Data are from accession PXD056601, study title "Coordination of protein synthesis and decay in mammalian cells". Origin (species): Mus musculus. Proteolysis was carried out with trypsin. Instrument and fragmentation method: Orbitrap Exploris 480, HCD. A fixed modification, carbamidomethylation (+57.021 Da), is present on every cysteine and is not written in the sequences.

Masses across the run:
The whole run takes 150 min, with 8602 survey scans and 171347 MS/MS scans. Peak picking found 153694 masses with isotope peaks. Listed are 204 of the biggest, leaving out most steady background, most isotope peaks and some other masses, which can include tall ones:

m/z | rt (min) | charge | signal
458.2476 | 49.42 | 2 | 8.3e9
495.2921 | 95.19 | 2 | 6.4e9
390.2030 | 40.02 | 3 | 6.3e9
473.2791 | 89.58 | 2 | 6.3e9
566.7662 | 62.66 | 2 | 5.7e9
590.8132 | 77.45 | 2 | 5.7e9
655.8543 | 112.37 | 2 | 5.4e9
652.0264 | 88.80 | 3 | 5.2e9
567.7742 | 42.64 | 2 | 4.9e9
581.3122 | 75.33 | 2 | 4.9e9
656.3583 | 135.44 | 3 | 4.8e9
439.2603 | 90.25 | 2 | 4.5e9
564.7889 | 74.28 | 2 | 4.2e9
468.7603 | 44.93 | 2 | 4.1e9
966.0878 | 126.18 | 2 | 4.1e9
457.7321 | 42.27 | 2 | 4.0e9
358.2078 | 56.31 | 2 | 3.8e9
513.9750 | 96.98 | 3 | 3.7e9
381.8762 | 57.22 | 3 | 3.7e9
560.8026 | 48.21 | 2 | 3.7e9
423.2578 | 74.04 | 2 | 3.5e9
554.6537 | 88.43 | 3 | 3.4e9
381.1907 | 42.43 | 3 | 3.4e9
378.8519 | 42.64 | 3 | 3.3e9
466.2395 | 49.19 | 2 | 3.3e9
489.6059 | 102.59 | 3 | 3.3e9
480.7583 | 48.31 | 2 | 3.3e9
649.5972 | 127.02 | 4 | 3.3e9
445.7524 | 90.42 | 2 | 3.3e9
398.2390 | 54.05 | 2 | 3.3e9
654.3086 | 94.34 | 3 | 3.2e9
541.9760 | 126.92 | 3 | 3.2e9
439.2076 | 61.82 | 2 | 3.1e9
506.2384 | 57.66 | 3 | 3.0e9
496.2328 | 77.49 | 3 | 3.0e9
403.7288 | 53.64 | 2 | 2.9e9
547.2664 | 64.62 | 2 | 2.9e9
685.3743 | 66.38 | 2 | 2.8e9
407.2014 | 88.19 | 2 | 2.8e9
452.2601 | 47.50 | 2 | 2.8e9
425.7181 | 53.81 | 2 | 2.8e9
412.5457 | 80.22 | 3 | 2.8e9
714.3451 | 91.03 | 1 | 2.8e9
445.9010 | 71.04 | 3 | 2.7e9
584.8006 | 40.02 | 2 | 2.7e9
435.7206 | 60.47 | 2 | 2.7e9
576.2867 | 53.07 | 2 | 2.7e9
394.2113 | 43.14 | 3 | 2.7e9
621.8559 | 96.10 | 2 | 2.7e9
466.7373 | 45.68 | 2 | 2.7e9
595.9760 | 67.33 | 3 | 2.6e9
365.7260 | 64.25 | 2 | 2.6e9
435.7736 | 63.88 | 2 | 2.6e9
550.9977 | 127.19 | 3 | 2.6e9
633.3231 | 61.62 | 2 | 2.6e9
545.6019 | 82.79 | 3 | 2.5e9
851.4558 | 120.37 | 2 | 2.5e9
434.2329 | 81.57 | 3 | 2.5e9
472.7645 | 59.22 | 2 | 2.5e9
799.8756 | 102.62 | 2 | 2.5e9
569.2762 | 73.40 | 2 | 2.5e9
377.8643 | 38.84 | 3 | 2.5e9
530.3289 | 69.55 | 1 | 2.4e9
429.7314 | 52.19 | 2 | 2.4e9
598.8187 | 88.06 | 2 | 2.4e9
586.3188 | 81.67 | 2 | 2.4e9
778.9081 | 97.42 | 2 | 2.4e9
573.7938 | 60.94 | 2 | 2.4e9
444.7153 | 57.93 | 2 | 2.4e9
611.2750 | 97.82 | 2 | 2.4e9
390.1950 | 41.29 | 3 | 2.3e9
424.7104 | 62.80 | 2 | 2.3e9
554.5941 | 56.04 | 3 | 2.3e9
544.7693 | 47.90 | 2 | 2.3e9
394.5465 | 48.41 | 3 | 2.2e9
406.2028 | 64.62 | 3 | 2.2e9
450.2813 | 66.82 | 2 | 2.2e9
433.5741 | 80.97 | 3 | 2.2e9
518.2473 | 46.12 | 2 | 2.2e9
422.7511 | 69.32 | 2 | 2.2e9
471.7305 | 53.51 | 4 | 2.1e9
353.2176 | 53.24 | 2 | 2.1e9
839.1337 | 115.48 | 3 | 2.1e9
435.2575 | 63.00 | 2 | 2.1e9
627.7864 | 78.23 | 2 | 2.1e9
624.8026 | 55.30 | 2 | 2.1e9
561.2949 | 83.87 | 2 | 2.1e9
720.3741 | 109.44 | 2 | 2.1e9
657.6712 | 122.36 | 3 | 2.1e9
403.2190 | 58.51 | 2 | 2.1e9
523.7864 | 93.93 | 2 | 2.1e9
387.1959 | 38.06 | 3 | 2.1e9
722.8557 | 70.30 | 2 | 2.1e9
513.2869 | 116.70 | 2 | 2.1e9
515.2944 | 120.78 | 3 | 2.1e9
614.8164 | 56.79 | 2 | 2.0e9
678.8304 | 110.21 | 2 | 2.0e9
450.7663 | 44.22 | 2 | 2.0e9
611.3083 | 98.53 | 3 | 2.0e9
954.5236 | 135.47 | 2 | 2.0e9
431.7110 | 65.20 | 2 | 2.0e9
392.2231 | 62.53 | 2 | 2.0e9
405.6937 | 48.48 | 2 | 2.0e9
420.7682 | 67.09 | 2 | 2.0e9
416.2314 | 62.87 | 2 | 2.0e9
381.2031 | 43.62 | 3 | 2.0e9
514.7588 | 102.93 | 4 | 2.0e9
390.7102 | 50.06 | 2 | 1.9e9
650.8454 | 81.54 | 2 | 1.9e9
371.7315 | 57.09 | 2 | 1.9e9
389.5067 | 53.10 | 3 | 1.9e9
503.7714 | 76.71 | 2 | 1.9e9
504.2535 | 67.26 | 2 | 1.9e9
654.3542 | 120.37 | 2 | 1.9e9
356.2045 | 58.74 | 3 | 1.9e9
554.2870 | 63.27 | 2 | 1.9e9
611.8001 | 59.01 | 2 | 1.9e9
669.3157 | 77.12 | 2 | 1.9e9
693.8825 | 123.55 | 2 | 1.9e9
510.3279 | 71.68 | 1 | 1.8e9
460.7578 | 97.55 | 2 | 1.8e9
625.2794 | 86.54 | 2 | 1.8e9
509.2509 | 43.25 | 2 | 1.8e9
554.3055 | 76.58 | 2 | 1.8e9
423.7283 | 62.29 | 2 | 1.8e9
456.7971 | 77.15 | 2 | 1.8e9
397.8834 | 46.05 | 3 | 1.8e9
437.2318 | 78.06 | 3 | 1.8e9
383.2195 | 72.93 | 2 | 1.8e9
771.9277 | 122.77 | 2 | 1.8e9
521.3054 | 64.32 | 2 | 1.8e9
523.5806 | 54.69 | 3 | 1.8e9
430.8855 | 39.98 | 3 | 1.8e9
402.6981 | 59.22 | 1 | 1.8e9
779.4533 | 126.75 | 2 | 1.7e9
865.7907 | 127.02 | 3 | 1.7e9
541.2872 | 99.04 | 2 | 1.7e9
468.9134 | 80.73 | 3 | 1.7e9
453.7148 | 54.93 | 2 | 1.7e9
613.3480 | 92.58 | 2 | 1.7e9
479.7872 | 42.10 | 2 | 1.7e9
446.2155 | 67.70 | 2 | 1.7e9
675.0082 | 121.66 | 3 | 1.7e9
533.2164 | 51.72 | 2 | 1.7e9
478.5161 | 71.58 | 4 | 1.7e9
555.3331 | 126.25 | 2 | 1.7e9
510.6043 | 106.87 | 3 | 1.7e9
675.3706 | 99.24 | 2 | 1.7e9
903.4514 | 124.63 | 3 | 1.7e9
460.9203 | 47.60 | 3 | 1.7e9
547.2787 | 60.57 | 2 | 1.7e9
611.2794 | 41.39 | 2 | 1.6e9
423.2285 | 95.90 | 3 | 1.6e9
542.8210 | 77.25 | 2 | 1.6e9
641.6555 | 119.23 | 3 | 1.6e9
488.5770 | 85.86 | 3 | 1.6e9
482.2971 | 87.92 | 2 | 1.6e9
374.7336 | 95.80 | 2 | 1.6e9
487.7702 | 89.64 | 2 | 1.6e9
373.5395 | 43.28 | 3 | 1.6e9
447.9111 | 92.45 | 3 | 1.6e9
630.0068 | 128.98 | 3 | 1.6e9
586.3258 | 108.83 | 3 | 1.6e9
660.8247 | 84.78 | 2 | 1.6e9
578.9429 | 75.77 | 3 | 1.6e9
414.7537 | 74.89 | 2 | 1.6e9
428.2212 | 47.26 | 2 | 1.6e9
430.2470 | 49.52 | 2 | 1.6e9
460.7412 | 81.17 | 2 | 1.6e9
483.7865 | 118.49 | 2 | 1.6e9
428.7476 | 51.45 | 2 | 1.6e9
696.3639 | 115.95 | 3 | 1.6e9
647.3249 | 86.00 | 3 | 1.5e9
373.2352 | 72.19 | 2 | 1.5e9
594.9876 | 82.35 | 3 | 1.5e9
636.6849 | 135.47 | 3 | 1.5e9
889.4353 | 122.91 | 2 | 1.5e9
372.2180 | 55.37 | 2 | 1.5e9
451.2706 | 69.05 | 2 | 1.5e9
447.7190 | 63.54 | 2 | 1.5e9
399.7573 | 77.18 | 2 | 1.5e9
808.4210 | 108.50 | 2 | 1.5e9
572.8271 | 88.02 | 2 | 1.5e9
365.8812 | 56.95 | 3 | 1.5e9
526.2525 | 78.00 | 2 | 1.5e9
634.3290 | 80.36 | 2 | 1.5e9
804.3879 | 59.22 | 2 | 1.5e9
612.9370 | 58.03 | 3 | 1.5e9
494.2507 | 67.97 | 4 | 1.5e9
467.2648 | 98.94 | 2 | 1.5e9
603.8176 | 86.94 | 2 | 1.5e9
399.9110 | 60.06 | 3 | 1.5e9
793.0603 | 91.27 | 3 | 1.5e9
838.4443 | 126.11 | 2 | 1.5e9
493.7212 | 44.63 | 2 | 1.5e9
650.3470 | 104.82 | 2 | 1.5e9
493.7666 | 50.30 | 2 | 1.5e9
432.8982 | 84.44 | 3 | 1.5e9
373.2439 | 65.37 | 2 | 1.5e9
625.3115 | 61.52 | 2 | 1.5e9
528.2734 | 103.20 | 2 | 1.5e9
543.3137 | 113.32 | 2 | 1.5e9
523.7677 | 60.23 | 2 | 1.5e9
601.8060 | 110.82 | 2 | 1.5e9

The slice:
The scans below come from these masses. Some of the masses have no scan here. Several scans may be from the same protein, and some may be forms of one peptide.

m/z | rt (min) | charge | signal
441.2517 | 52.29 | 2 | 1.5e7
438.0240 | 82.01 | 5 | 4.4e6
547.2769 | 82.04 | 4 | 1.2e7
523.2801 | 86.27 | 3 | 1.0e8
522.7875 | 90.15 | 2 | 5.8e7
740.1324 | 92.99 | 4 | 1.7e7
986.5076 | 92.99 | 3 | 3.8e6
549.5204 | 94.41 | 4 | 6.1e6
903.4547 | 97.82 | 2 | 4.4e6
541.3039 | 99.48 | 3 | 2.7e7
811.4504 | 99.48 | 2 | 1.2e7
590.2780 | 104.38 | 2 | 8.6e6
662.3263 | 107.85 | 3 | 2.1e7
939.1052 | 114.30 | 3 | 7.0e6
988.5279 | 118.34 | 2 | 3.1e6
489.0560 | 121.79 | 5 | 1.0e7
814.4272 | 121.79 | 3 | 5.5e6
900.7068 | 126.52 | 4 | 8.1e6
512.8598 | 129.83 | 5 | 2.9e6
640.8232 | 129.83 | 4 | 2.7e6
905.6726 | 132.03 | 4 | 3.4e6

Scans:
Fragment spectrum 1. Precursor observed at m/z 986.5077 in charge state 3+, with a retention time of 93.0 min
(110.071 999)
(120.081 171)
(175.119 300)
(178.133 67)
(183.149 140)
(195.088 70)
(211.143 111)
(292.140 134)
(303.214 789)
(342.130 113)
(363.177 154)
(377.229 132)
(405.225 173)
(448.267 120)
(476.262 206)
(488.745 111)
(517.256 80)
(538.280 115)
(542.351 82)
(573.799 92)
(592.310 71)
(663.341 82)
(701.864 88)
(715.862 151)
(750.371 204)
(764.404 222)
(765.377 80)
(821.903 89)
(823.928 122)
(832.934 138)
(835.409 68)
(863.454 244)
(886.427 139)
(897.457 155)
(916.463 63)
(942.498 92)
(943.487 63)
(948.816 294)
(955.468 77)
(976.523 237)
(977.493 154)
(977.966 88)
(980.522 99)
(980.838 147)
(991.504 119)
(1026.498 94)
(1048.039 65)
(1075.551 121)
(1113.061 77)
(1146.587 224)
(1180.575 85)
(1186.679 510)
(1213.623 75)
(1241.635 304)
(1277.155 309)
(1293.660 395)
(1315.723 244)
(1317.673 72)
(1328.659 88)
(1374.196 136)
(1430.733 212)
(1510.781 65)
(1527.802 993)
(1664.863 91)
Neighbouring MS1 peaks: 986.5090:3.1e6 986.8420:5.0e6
Peaks accounted for:
| m/z | ion |
|---|---|
| 175.12 | y1 |
| 303.21 | y2 |
| 592.31 | y5 |
| 663.34 | y6 |
| 750.37 | y7 |
| 863.45 | y8 |
| 1186.68 | y11 |
| 1315.72 | y12 |
| 1527.80 | y14 |
| 764.40 | y14^2 |
| 1664.86 | y15 |
| 832.93 | y15^2 |
| 1113.06 | y20^2 |
| 1241.64 | y23^2 |
| 1277.16 | y24^2 |
| 1374.20 | y26^2 |
| 916.46 | y26^3 |
| 948.82 | y27^3 |
| 211.14 | b2 |
| 405.23 | b4 |
| 476.26 | b5 |
| 488.75 | b10^2 |
| 1075.55 | b11 |
| 538.28 | b11^2 |
| 1146.59 | b12 |
| 573.80 | b12^2 |
| 1293.66 | b13 |
| 715.86 | b14^2 |
| 821.90 | b16^2 |
| 886.43 | b17^2 |
| 1048.04 | b20^2 |
| 1510.78 | y14-NH3 |
| 823.93 | y15-H2O^2 |
| 897.46 | y16-H2O^2 |
| 183.15 | a2 |
| 377.23 | a4 |
| 448.27 | a5 |
| 980.84 | parent-NH3^3 |
| 195.09 | int GH |
| 292.14 | int PGH |
| 342.13 | int PDE |
| 363.18 | int PGHA |
| 110.07 | imm H |
| 120.08 | imm F |
Best hit: LPGHAGSINEVAFHPDEPIILSASSDKR - secure

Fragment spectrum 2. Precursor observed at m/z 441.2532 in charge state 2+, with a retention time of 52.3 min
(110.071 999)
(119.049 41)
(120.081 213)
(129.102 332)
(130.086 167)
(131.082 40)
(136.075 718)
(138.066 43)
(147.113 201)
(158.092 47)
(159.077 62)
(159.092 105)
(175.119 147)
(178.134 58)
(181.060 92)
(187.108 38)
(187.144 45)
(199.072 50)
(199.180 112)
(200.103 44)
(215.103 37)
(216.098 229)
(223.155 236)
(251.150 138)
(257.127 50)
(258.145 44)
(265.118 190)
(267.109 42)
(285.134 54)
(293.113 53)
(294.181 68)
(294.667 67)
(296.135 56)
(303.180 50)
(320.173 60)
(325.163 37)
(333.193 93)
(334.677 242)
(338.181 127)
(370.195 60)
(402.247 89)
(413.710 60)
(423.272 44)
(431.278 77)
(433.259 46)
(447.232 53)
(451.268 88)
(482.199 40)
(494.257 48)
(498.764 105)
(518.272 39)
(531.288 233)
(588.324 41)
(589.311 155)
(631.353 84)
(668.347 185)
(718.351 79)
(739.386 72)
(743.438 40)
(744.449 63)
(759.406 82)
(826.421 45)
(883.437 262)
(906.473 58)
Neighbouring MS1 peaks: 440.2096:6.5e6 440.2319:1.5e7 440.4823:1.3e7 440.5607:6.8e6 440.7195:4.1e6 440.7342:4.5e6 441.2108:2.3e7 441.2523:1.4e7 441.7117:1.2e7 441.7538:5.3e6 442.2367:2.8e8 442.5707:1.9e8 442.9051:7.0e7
Peaks accounted for:
| m/z | ion |
|---|---|
| 147.11 | y1 |
| 294.18 | y2 |
| 631.35 | y5 |
| 744.45 | y6 |
| 251.15 | b2 |
| 338.18 | b3 |
| 451.27 | b4 |
| 588.32 | b5 |
| 294.67 | b5^2 |
| 129.10 | y1-H2O |
| 130.09 | y1-NH3 |
| 320.17 | b3-H2O |
| 433.26 | b4-H2O |
| 223.16 | a2 |
| 423.27 | a4 |
| 110.07 | imm H |
| 120.08 | imm F |
Best hit: HISIHFK - secure
Probably co-isolated: YEAANWK/2 at m/z 441.21, with b2 293.11, y2 333.19, y3 447.23, y4 518.27, y5 589.31, y6 718.35

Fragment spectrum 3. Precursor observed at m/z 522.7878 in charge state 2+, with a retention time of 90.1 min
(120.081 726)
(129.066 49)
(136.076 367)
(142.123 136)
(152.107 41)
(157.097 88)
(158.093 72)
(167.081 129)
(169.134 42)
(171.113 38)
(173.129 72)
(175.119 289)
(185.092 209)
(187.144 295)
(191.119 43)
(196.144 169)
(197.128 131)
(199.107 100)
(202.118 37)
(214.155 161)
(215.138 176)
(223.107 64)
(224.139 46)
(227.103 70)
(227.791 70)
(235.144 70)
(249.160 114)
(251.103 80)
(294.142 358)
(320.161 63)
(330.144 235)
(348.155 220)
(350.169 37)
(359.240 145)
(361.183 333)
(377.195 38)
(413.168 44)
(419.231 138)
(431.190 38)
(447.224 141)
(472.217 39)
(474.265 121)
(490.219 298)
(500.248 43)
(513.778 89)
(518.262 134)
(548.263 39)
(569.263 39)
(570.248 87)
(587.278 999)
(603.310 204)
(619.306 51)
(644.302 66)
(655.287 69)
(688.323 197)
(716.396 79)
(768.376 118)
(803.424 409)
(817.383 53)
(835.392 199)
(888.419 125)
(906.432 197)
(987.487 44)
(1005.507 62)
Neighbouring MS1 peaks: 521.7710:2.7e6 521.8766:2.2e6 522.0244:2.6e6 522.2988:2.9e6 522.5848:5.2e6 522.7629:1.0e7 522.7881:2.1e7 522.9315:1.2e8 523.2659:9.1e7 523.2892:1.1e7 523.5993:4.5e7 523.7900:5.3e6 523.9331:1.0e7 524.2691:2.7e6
Peaks accounted for:
| m/z | ion |
|---|---|
| 175.12 | y1 |
| 359.24 | y3 |
| 474.27 | y4 |
| 603.31 | y5 |
| 716.40 | y6 |
| 803.42 | y7 |
| 158.09 | y1-NH3 |
| 224.14 | b2-H2O |
| 214.16 | a2 |
| 513.78 | parent-H2O^2 |
Best hit: QISLEDALR - secure
Probably co-isolated: ITPSYVAFTPEGER/3 at m/z 522.93, with b2 215.14, y3 361.18, y5 587.28, y6 688.32, y7 835.39, y8 906.43

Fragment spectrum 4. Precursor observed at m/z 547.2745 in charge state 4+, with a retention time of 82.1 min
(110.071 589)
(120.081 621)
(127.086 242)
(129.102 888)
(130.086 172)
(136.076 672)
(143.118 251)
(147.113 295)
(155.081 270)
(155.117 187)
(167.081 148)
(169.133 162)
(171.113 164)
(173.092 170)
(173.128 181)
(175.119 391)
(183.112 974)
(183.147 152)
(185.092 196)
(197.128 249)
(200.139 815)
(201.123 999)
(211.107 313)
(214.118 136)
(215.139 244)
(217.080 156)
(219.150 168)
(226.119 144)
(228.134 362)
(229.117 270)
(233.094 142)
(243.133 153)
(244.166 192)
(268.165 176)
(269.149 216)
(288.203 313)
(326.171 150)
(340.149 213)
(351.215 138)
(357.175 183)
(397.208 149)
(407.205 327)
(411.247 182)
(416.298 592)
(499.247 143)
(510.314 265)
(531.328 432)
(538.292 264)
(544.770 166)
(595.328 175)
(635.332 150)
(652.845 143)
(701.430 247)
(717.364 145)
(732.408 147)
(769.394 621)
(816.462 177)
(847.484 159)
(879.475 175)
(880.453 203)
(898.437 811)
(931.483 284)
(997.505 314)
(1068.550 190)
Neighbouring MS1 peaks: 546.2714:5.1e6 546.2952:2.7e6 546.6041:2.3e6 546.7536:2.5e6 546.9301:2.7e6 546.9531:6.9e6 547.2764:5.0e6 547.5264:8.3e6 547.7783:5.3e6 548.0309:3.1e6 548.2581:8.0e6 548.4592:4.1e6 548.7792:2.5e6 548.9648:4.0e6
Peaks accounted for:
| m/z | ion |
|---|---|
| 147.11 | y1 |
| 416.30 | y3 |
| 531.33 | y4 |
| 701.43 | y6 |
| 351.22 | y6^2 |
| 816.46 | y7 |
| 931.48 | y8 |
| 229.12 | b2 |
| 129.10 | y1-H2O |
| 130.09 | y1-NH3 |
| 200.14 | y3-NH3^2 |
| 211.11 | b2-H2O |
| 340.15 | b3-H2O |
| 201.12 | a2 |
| 110.07 | imm H |
| 120.08 | imm F |
Best hit: EVEMGPFKHTVDDGLDIRK - probable
Probably co-isolated: NLELTAVEGSDVHVR/3 at m/z 546.95, with y1 175.12, b2 228.13, b3 357.18, y3 411.25, y4 510.31, y7 769.39, y8 898.44, y9 997.51

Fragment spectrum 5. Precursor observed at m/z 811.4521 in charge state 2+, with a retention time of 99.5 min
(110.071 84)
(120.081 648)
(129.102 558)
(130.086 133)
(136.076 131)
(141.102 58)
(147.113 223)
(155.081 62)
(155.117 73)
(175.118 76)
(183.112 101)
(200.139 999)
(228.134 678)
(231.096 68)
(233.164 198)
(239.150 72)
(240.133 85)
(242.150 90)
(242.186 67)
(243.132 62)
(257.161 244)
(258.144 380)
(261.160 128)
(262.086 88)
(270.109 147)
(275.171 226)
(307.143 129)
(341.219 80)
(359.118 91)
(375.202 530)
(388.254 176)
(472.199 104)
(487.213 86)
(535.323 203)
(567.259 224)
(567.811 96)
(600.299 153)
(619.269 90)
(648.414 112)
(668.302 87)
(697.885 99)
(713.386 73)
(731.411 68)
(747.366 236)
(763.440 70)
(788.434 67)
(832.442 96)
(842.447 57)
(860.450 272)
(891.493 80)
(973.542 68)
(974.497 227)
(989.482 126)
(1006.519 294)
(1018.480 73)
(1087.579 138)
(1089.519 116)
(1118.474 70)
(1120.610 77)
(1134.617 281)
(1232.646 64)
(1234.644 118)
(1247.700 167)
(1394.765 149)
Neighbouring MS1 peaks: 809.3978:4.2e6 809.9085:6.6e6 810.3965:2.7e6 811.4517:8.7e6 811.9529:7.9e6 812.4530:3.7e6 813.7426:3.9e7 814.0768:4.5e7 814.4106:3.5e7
Peaks accounted for:
| m/z | ion |
|---|---|
| 147.11 | y1 |
| 275.17 | y2 |
| 388.25 | y3 |
| 535.32 | y4 |
| 763.44 | y6 |
| 891.49 | y7 |
| 1006.52 | y8 |
| 1134.62 | y9 |
| 567.81 | y9^2 |
| 1247.70 | y10 |
| 1394.77 | y11 |
| 697.89 | y11^2 |
| 228.13 | b2 |
| 375.20 | b3 |
| 731.41 | b6 |
| 974.50 | b8 |
| 1087.58 | b9 |
| 1234.64 | b10 |
| 129.10 | y1-H2O |
| 130.09 | y1-NH3 |
| 257.16 | y2-H2O |
| 258.14 | y2-NH3 |
| 842.45 | b7-NH3 |
| 200.14 | a2 |
| 233.16 | int IF-CO |
| 242.15 | int IQ |
| 242.19 | int LK |
| 261.16 | int IF |
| 359.12 | int DQD |
| 487.21 | int KDQD |
| 120.08 | imm F |
Best hit: NIFLKDQDIFIQK - secure

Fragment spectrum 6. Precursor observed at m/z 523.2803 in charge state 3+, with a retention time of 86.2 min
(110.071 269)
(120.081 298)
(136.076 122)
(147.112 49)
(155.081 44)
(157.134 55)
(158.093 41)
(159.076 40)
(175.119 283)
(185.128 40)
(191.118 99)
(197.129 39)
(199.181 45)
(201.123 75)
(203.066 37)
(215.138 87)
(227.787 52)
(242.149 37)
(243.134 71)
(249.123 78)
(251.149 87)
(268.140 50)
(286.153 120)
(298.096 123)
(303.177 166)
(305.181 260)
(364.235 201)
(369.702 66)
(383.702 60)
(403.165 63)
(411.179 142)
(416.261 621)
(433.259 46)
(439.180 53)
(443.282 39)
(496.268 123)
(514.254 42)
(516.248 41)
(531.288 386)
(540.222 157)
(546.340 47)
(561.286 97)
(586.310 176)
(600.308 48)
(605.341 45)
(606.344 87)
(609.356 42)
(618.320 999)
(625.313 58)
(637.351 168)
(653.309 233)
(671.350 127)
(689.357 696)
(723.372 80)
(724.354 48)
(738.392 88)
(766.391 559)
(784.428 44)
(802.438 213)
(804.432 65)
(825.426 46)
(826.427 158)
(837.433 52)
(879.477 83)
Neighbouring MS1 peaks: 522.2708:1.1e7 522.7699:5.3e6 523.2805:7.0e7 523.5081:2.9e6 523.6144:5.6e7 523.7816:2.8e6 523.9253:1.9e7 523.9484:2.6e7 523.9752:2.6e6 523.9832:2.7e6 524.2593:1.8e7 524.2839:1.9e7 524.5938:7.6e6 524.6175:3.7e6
Peaks accounted for:
| m/z | ion |
|---|---|
| 175.12 | y1 |
| 303.18 | y2 |
| 416.26 | y3 |
| 531.29 | y4 |
| 618.32 | y5 |
| 689.36 | y6 |
| 802.44 | y7 |
| 364.24 | b3 |
| 637.35 | b5 |
| 766.39 | b6 |
| 383.70 | b6^2 |
| 879.48 | b7 |
| 158.09 | y1-NH3 |
| 286.15 | y2-NH3 |
| 600.31 | y5-H2O |
| 671.35 | y6-H2O |
| 784.43 | y7-H2O |
| 199.18 | a2 |
| 609.36 | a5 |
| 738.39 | a6 |
| 157.13 | int LA-CO |
| 159.08 | int AS |
| 185.13 | int LA |
| 203.07 | int SD |
| 215.14 | int LE-CO |
| 242.15 | int IQ |
| 243.13 | int LE |
| 251.15 | int LH |
| 298.10 | int HC |
| 403.17 | int CLE |
| 411.18 | int LHC |
| 516.25 | int CLEL |
| 540.22 | int HCLE |
| 110.07 | imm H |
Best hit: ILHCLELASDIQR - secure

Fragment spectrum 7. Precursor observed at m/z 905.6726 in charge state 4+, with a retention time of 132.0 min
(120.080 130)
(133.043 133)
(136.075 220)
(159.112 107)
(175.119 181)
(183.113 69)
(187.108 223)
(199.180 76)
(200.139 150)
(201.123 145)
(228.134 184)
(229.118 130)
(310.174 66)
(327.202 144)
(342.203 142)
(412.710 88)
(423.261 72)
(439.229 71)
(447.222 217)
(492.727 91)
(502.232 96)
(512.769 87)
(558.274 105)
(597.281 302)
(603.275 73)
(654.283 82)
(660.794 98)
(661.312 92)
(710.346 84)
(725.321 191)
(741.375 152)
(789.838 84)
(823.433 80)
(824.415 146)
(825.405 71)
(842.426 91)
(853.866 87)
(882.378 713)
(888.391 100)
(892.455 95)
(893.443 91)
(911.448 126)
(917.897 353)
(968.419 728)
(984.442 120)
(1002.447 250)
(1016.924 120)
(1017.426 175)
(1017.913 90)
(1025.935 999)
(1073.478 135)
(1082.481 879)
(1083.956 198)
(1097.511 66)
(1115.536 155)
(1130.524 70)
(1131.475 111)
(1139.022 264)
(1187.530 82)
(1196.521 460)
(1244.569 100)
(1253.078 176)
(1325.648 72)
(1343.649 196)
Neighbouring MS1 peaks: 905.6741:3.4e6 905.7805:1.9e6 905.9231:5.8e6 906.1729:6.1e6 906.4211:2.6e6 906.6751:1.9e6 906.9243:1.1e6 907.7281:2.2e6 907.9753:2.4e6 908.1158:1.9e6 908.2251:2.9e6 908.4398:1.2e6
Peaks accounted for:
| m/z | ion |
|---|---|
| 175.12 | y1 |
| 597.28 | y4 |
| 660.79 | y10^2 |
| 725.32 | y11^2 |
| 789.84 | y12^2 |
| 853.87 | y13^2 |
| 882.38 | y14^2 |
| 917.90 | y15^2 |
| 968.42 | y16^2 |
| 1025.94 | y17^2 |
| 1082.48 | y18^2 |
| 1139.02 | y19^2 |
| 1196.52 | y20^2 |
| 1253.08 | y21^2 |
| 228.13 | b2 |
| 327.20 | b3 |
| 741.38 | b7 |
| 842.43 | b8 |
| 1002.45 | b9 |
| 1115.54 | b10 |
| 1343.65 | b12 |
| 1016.92 | y17-H2O^2 |
| 1017.43 | y17-NH3^2 |
| 1073.48 | y18-H2O^2 |
| 1187.53 | y20-H2O^2 |
| 1244.57 | y21-NH3^2 |
| 310.17 | b3-NH3 |
| 423.26 | b4-NH3 |
| 824.42 | b8-H2O |
| 825.41 | b8-NH3 |
| 984.44 | b9-H2O |
| 1325.65 | b12-H2O |
| 200.14 | a2 |
| 201.12 | int ID-CO |
| 229.12 | int ID |
| 342.20 | int LLD |
| 502.23 | int CLLD |
| 133.04 | imm C(cam) |
| 136.08 | imm Y |
Best hit: QVVIDGETCLLDILDTAGQEEYSAMRDQYMR - secure

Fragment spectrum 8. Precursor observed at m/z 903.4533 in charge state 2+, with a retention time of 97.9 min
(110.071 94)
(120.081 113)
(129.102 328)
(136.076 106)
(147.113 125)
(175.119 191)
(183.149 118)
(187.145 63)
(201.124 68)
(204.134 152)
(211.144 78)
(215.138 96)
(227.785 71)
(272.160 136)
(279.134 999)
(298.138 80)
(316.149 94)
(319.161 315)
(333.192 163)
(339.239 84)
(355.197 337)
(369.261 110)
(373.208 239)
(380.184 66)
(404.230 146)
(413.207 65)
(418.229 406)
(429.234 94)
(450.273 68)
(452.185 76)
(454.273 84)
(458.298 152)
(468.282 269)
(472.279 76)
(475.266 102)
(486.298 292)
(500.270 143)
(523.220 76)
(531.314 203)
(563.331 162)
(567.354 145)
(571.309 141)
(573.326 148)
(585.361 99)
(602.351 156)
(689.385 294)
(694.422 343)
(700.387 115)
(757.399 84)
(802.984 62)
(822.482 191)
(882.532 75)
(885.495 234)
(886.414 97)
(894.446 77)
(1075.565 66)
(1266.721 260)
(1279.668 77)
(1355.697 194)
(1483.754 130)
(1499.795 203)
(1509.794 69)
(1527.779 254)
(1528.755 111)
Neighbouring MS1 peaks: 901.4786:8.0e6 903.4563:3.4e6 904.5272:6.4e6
Peaks accounted for:
| m/z | ion |
|---|---|
| 279.13 | y2 |
| 380.18 | y3 |
| 369.26 | b3 |
| 694.42 | b6 |
| 822.48 | b7 |
| 1355.70 | b12 |
| 1527.78 | b14 |
| 894.45 | parent-H2O^2 |
| 120.08 | imm F |
| 136.08 | imm Y |
Best hit: VIRPLDQPSSFDATPY - probable

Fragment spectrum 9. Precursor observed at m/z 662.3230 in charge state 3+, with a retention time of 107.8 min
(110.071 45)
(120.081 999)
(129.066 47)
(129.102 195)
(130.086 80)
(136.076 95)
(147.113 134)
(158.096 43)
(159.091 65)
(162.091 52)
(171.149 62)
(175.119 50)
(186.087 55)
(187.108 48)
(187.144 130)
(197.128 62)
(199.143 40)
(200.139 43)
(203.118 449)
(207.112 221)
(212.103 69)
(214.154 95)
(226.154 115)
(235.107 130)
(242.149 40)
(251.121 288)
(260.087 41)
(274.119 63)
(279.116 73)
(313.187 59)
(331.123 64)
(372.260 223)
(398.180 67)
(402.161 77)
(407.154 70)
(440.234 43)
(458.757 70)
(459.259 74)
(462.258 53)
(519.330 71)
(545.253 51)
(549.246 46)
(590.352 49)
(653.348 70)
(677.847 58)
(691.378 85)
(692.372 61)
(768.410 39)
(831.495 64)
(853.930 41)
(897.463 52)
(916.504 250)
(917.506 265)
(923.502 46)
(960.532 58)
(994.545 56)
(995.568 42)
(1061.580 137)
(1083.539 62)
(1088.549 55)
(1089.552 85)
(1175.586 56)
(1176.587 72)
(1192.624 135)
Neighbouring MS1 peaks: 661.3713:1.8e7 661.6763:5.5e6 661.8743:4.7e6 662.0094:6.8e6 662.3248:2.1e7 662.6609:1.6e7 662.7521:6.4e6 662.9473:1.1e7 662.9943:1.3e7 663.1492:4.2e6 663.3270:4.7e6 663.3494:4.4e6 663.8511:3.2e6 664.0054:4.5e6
Peaks accounted for:
| m/z | ion |
|---|---|
| 147.11 | y1 |
| 462.26 | y4 |
| 590.35 | y5 |
| 831.50 | y7 |
| 960.53 | y8 |
| 1061.58 | y9 |
| 1192.62 | y10 |
| 653.35 | y11^2 |
| 853.93 | y15^2 |
| 279.12 | b2 |
| 129.10 | y1-H2O |
| 130.09 | y1-NH3 |
| 1175.59 | y10-NH3 |
| 251.12 | a2 |
| 331.12 | int TND |
| 402.16 | int ATND |
| 120.08 | imm F |
| 1176.59 | y10-NH3+i |
Best hit: FMATNDLMTELQKDSIK - probable

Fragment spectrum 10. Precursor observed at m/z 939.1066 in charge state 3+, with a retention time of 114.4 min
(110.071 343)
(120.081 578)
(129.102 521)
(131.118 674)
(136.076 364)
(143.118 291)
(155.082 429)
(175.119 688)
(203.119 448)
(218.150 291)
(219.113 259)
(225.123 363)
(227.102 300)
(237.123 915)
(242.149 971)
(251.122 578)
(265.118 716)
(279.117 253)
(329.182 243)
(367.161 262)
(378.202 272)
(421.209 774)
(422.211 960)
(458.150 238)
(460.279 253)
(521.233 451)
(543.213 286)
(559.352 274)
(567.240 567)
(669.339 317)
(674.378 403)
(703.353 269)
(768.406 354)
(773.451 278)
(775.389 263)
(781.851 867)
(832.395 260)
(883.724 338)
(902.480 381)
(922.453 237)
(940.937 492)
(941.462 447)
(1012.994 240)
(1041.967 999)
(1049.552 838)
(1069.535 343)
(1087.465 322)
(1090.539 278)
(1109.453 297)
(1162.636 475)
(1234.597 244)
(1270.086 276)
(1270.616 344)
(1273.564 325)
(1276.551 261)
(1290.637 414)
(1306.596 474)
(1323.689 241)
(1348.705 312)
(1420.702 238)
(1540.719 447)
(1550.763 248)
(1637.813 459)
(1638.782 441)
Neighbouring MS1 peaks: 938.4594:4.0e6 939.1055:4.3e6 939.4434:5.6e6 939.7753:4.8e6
Peaks accounted for:
| m/z | ion |
|---|---|
| 175.12 | y1 |
| 1090.54 | y9 |
| 1420.70 | y12 |
| 279.12 | b2 |
| 1638.78 | b14 |
| 251.12 | a2 |
| 120.08 | imm F |
Best hit: FMATNDLMTELQKDSIKLDDDSER - uncertain

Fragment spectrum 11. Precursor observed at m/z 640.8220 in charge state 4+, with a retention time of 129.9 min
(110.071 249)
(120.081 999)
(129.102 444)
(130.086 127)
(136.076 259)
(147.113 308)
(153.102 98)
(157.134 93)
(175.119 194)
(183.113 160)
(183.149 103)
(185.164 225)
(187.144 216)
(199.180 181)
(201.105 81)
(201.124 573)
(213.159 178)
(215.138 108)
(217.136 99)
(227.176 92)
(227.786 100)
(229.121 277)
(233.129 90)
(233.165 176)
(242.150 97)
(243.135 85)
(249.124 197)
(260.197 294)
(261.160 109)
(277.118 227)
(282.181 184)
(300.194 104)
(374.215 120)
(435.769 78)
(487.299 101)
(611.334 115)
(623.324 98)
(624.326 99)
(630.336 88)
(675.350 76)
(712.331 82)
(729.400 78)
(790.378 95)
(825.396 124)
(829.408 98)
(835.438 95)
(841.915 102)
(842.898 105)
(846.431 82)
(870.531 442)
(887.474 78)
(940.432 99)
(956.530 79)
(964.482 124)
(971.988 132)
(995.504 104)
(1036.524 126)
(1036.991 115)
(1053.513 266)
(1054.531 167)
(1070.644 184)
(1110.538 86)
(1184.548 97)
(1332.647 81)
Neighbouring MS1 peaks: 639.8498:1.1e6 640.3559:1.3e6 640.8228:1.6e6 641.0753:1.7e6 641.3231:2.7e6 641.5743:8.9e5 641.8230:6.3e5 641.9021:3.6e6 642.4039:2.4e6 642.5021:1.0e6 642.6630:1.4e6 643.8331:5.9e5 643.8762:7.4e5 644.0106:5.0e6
Peaks accounted for:
| m/z | ion |
|---|---|
| 147.11 | y1 |
| 260.20 | y2 |
| 675.35 | y5 |
| 790.38 | y6 |
| 1332.65 | y11 |
| 841.92 | y14^2 |
| 971.99 | y16^2 |
| 1036.52 | y17^2 |
| 229.12 | b2 |
| 129.10 | y1-H2O |
| 130.09 | y1-NH3 |
| 201.12 | a2 |
| 110.07 | imm H |
| 120.08 | imm F |
| 136.08 | imm Y |
Best hit: LDIFEFLNHVEDGLKDHYDIK - probable

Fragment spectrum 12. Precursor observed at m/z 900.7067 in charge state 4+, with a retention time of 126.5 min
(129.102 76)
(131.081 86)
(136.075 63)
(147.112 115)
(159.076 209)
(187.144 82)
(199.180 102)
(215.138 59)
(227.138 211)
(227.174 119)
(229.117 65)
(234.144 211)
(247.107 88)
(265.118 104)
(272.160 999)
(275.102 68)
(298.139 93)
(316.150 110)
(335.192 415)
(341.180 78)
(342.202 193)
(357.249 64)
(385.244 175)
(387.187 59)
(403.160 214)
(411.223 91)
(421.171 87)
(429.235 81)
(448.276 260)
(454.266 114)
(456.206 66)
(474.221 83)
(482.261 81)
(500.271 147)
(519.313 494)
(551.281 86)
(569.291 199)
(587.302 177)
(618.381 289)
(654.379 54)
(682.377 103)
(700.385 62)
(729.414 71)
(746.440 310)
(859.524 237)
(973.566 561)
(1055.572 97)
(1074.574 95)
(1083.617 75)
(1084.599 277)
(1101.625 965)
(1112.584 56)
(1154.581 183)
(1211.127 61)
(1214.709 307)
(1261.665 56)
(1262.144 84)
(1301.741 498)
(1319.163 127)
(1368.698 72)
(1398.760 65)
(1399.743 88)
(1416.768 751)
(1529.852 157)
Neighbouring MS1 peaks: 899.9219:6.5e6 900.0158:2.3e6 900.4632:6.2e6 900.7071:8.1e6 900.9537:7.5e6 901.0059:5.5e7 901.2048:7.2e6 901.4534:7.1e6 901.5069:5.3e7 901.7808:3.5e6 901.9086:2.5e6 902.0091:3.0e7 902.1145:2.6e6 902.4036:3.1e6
Peaks accounted for:
| m/z | ion |
|---|---|
| 147.11 | y1 |
| 1074.57 | y19^2 |
| 1154.58 | y20^2 |
| 1211.13 | y21^2 |
| 1319.16 | y23^2 |
| 1368.70 | y24^2 |
| 421.17 | b3 |
| 129.10 | y1-H2O |
| 275.10 | b2-H2O |
| 403.16 | b3-H2O |
| 265.12 | a2 |
| 136.08 | imm Y |
Best hit: EYQVETIVDTLCTNMLSDKEQLRDISSIGLK via the M+1 peak - probable

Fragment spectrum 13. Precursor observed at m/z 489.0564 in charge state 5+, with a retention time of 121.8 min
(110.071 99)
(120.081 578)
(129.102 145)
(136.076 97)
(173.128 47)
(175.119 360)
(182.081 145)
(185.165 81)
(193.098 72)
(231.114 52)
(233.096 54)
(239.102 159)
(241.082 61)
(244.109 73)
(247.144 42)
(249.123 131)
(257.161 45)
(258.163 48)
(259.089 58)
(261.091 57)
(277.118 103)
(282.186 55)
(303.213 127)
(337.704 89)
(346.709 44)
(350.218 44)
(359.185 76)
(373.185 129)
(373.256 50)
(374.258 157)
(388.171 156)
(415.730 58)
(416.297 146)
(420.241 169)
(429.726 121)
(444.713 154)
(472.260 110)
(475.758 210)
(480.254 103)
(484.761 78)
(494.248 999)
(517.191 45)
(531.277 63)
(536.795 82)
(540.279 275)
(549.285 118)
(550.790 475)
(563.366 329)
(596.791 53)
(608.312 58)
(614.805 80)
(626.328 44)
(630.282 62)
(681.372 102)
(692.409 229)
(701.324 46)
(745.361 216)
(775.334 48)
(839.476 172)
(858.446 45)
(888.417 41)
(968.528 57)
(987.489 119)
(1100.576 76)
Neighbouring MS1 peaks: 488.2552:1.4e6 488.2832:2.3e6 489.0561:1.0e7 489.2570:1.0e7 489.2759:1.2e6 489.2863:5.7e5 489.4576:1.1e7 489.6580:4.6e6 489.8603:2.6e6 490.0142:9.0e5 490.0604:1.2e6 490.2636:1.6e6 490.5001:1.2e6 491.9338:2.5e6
Peaks accounted for:
| m/z | ion |
|---|---|
| 175.12 | y1 |
| 303.21 | y2 |
| 416.30 | y3 |
| 563.37 | y4 |
| 282.19 | y4^2 |
| 692.41 | y5 |
| 346.71 | y5^2 |
| 839.48 | y6 |
| 420.24 | y6^2 |
| 968.53 | y7 |
| 484.76 | y7^2 |
| 549.29 | y8^2 |
| 614.81 | y9^2 |
| 350.22 | b3 |
| 745.36 | b6 |
| 373.19 | b6^2 |
| 249.12 | b6^3 |
| 858.45 | b7 |
| 429.73 | b7^2 |
| 987.49 | b8 |
| 494.25 | b8^2 |
| 1100.58 | b9 |
| 550.79 | b9^2 |
| 337.70 | y5-H2O^2 |
| 475.76 | y7-H2O^2 |
| 540.28 | y8-H2O^2 |
| 185.17 | a2 |
| 233.10 | int ME-CO |
| 261.09 | int ME |
| 277.12 | int EF |
| 110.07 | imm H |
| 120.08 | imm F |
Best hit: VLHEEHIELLMEEFEFLKR - secure

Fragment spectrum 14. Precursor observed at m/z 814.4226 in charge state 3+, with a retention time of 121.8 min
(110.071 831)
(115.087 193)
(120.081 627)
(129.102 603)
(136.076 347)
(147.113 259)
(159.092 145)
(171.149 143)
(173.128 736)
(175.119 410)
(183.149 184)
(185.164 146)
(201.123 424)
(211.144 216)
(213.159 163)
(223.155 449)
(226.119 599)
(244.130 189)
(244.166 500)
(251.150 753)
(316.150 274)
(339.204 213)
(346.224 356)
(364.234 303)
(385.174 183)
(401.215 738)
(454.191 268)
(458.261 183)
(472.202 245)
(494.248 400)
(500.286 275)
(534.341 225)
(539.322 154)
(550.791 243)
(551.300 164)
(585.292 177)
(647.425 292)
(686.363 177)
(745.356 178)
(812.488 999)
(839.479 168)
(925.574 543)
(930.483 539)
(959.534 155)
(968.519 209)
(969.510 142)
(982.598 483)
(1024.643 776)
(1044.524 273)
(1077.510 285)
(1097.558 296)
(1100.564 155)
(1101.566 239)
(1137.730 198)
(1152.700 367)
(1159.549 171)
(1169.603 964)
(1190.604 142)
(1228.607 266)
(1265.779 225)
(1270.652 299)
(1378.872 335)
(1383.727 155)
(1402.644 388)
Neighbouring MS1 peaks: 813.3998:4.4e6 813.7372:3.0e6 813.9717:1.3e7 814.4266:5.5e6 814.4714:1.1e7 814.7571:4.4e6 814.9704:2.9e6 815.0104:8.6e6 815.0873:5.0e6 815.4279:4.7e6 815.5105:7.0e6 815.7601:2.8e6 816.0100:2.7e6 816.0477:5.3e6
Same neutral mass as scan 13, in a different charge state and at about the same time. Recurring here: that scan's b6, b8^2, b9, b9^2, y1, y6 and y7.
Peaks accounted for:
| m/z | ion |
|---|---|
| 175.12 | y1 |
| 839.48 | y6 |
| 968.52 | y7 |
| 1097.56 | y8 |
| 1228.61 | y9 |
| 213.16 | b2 |
| 745.36 | b6 |
| 494.25 | b8^2 |
| 1100.56 | b9 |
| 550.79 | b9^2 |
| 185.16 | a2 |
| 110.07 | imm H |
| 120.08 | imm F |
Best hit: VLHEEHIELLMEEFEFLKR - secure
Probably co-isolated: SIDSSIVLPLTLGSPK/2 at m/z 813.97, with y1 147.11, b2 201.12, y2 244.17, b3 316.15, y8 812.49, y9 925.57, y10 1024.64, y11 1137.73

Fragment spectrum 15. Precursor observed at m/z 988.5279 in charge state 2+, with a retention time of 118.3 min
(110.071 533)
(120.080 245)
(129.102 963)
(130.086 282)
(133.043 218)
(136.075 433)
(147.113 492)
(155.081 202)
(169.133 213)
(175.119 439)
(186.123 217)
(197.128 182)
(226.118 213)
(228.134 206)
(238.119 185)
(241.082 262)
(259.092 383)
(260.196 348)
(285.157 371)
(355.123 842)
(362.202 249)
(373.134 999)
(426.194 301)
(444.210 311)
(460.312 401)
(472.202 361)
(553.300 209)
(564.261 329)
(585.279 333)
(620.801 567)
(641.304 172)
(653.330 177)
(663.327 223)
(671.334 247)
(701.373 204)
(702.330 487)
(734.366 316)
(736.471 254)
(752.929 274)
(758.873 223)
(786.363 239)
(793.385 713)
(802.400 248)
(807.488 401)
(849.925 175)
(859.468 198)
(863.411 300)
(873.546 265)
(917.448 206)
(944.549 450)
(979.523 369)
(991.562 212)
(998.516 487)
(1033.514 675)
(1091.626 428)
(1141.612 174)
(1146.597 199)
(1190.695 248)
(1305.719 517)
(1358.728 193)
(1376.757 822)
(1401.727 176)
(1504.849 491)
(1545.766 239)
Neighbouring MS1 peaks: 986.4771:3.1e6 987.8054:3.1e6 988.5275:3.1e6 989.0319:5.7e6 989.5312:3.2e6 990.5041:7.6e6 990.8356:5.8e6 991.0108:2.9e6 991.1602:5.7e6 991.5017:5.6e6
Peaks accounted for:
| m/z | ion |
|---|---|
| 147.11 | y1 |
| 260.20 | y2 |
| 460.31 | y4 |
| 807.49 | y7 |
| 944.55 | y8 |
| 1091.63 | y9 |
| 1190.70 | y10 |
| 1305.72 | y11 |
| 1376.76 | y12 |
| 1504.85 | y13 |
| 752.93 | y13^2 |
| 259.09 | b2 |
| 373.13 | b3 |
| 472.20 | b4 |
| 671.33 | b6 |
| 786.36 | b7 |
| 585.28 | b10^2 |
| 620.80 | b11^2 |
| 702.33 | b12^2 |
| 758.87 | b13^2 |
| 802.40 | b14^2 |
| 129.10 | y1-H2O |
| 130.09 | y1-NH3 |
| 1358.73 | y12-H2O |
| 241.08 | b2-H2O |
| 355.12 | b3-H2O |
| 653.33 | b6-H2O |
| 793.39 | b14-H2O^2 |
| 849.93 | b15-H2O^2 |
| 444.21 | a4 |
| 979.52 | parent-H2O^2 |
| 110.07 | imm H |
| 120.08 | imm F |
| 136.08 | imm Y |
Best hit: EENVKADVFHAYLSLLK - secure

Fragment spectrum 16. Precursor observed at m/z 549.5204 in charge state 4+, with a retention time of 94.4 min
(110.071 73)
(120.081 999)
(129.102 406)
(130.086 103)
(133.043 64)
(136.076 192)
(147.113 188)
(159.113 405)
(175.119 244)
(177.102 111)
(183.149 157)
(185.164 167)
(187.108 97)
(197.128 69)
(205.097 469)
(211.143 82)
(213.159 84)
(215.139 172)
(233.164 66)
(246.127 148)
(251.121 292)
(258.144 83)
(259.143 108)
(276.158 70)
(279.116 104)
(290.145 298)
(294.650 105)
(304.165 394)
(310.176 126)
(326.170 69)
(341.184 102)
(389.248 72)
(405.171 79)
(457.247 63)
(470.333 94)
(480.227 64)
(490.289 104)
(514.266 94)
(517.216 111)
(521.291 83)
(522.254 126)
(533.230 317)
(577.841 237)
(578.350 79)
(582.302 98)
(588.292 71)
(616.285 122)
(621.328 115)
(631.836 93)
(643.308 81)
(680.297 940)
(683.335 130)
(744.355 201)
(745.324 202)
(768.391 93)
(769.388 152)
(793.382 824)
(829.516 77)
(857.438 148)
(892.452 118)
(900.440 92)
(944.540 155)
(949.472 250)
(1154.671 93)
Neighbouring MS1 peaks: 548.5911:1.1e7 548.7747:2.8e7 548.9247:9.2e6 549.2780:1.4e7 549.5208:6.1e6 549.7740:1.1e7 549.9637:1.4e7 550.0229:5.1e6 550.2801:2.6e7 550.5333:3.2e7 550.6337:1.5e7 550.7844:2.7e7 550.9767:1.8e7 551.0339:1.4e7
Peaks accounted for:
| m/z | ion |
|---|---|
| 147.11 | y1 |
| 310.18 | y2 |
| 457.25 | y3 |
| 683.34 | y5 |
| 769.39 | y12^2 |
| 129.10 | y1-H2O |
| 130.09 | y1-NH3 |
| 588.29 | y9-H2O^2 |
| 133.04 | a1 |
| 246.13 | a2 |
| 110.07 | imm H |
| 120.08 | imm F |
| 136.08 | imm Y |
Best hit: CLDAVVSTRHEMLPEFYK - probable
Probably co-isolated: FGVLFQDDR/2 at m/z 548.77, with y1 175.12, b2 205.10, y2 290.15, b3 304.17, y3 405.17, y4 533.23, y5 680.30, y6 793.38, y7 892.45, y8 949.47

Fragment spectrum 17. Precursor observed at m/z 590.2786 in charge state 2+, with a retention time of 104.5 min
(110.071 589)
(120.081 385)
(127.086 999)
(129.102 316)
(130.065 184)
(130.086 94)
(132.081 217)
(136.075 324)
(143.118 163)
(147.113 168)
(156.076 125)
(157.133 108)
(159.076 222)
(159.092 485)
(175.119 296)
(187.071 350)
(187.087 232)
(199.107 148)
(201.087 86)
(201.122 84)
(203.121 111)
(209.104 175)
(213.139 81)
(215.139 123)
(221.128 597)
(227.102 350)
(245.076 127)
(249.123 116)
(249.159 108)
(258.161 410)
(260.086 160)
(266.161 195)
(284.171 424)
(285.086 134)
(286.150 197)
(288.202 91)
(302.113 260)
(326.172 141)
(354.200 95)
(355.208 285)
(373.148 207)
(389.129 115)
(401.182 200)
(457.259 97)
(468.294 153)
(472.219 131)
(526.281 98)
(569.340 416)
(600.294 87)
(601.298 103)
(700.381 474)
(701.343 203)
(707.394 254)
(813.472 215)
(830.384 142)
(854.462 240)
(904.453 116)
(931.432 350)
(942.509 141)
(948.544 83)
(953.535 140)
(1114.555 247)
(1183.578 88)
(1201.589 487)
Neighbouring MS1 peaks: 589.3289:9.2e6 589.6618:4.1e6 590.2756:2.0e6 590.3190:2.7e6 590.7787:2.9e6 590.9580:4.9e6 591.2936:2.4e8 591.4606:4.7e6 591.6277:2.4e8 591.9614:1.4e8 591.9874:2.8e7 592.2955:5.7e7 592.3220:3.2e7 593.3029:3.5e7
Peaks accounted for:
| m/z | ion |
|---|---|
| 175.12 | y1 |
| 600.29 | y4 |
| 701.34 | y5 |
| 830.38 | y6 |
| 931.43 | y7 |
| 249.12 | b2 |
| 221.13 | a2 |
| 120.08 | imm F |
Best hit: TFTETFFMR - probable

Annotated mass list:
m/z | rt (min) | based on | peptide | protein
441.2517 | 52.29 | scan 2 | HISIHFK | Blvra
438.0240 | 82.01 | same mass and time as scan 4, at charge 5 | EVEMGPFKHTVDDGLDIRK | Cand1
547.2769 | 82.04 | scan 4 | EVEMGPFKHTVDDGLDIRK | Cand1
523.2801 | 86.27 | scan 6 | ILHCLELASDIQR | Blvra
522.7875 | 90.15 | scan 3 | QISLEDALR | Blvra
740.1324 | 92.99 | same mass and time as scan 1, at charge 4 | LPGHAGSINEVAFHPDEPIILSASSDKR | Snrnp40
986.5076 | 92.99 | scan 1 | LPGHAGSINEVAFHPDEPIILSASSDKR | Snrnp40
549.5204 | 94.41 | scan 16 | CLDAVVSTRHEMLPEFYK | Cand1
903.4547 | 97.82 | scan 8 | VIRPLDQPSSFDATPY | Cand1
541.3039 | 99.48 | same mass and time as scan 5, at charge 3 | NIFLKDQDIFIQK | Blvra
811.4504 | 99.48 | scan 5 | NIFLKDQDIFIQK | Blvra
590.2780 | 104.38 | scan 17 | TFTETFFMR | Rabgap1l
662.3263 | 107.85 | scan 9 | FMATNDLMTELQKDSIK | Cand1
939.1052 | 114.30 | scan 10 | FMATNDLMTELQKDSIKLDDDSER (uncertain) | Cand1, if the peptide is right
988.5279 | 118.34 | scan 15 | EENVKADVFHAYLSLLK | Cand1
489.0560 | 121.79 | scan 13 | VLHEEHIELLMEEFEFLKR | Blvra
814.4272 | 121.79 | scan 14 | VLHEEHIELLMEEFEFLKR | Blvra
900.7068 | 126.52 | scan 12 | EYQVETIVDTLCTNMLSDKEQLRDISSIGLK via the M+1 peak | Cand1
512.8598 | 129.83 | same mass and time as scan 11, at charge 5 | LDIFEFLNHVEDGLKDHYDIK | Cand1
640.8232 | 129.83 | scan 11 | LDIFEFLNHVEDGLKDHYDIK | Cand1
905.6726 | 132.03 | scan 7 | QVVIDGETCLLDILDTAGQEEYSAMRDQYMR | Hras (or a close relative)

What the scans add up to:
- Scans 2, 3, 5, 6, 13 and 14: 5 peptides of Biliverdin reductase A (Blvra, Q9CY64). These scans cover residues 55-63, 119-137, 227-233, 248-260 and 277-289 of its 295 residues.
- Scans 4, 8, 9, 11, 12, 15 and 16: 7 peptides of Cullin-associated NEDD8-dissociated protein 1 (Cand1, Q6ZQ38). These scans cover residues 24-40, 81-111, 356-373, 387-403, 549-564, 1065-1083 and 1100-1120 of its 1230 residues. Scan 10 may belong here too.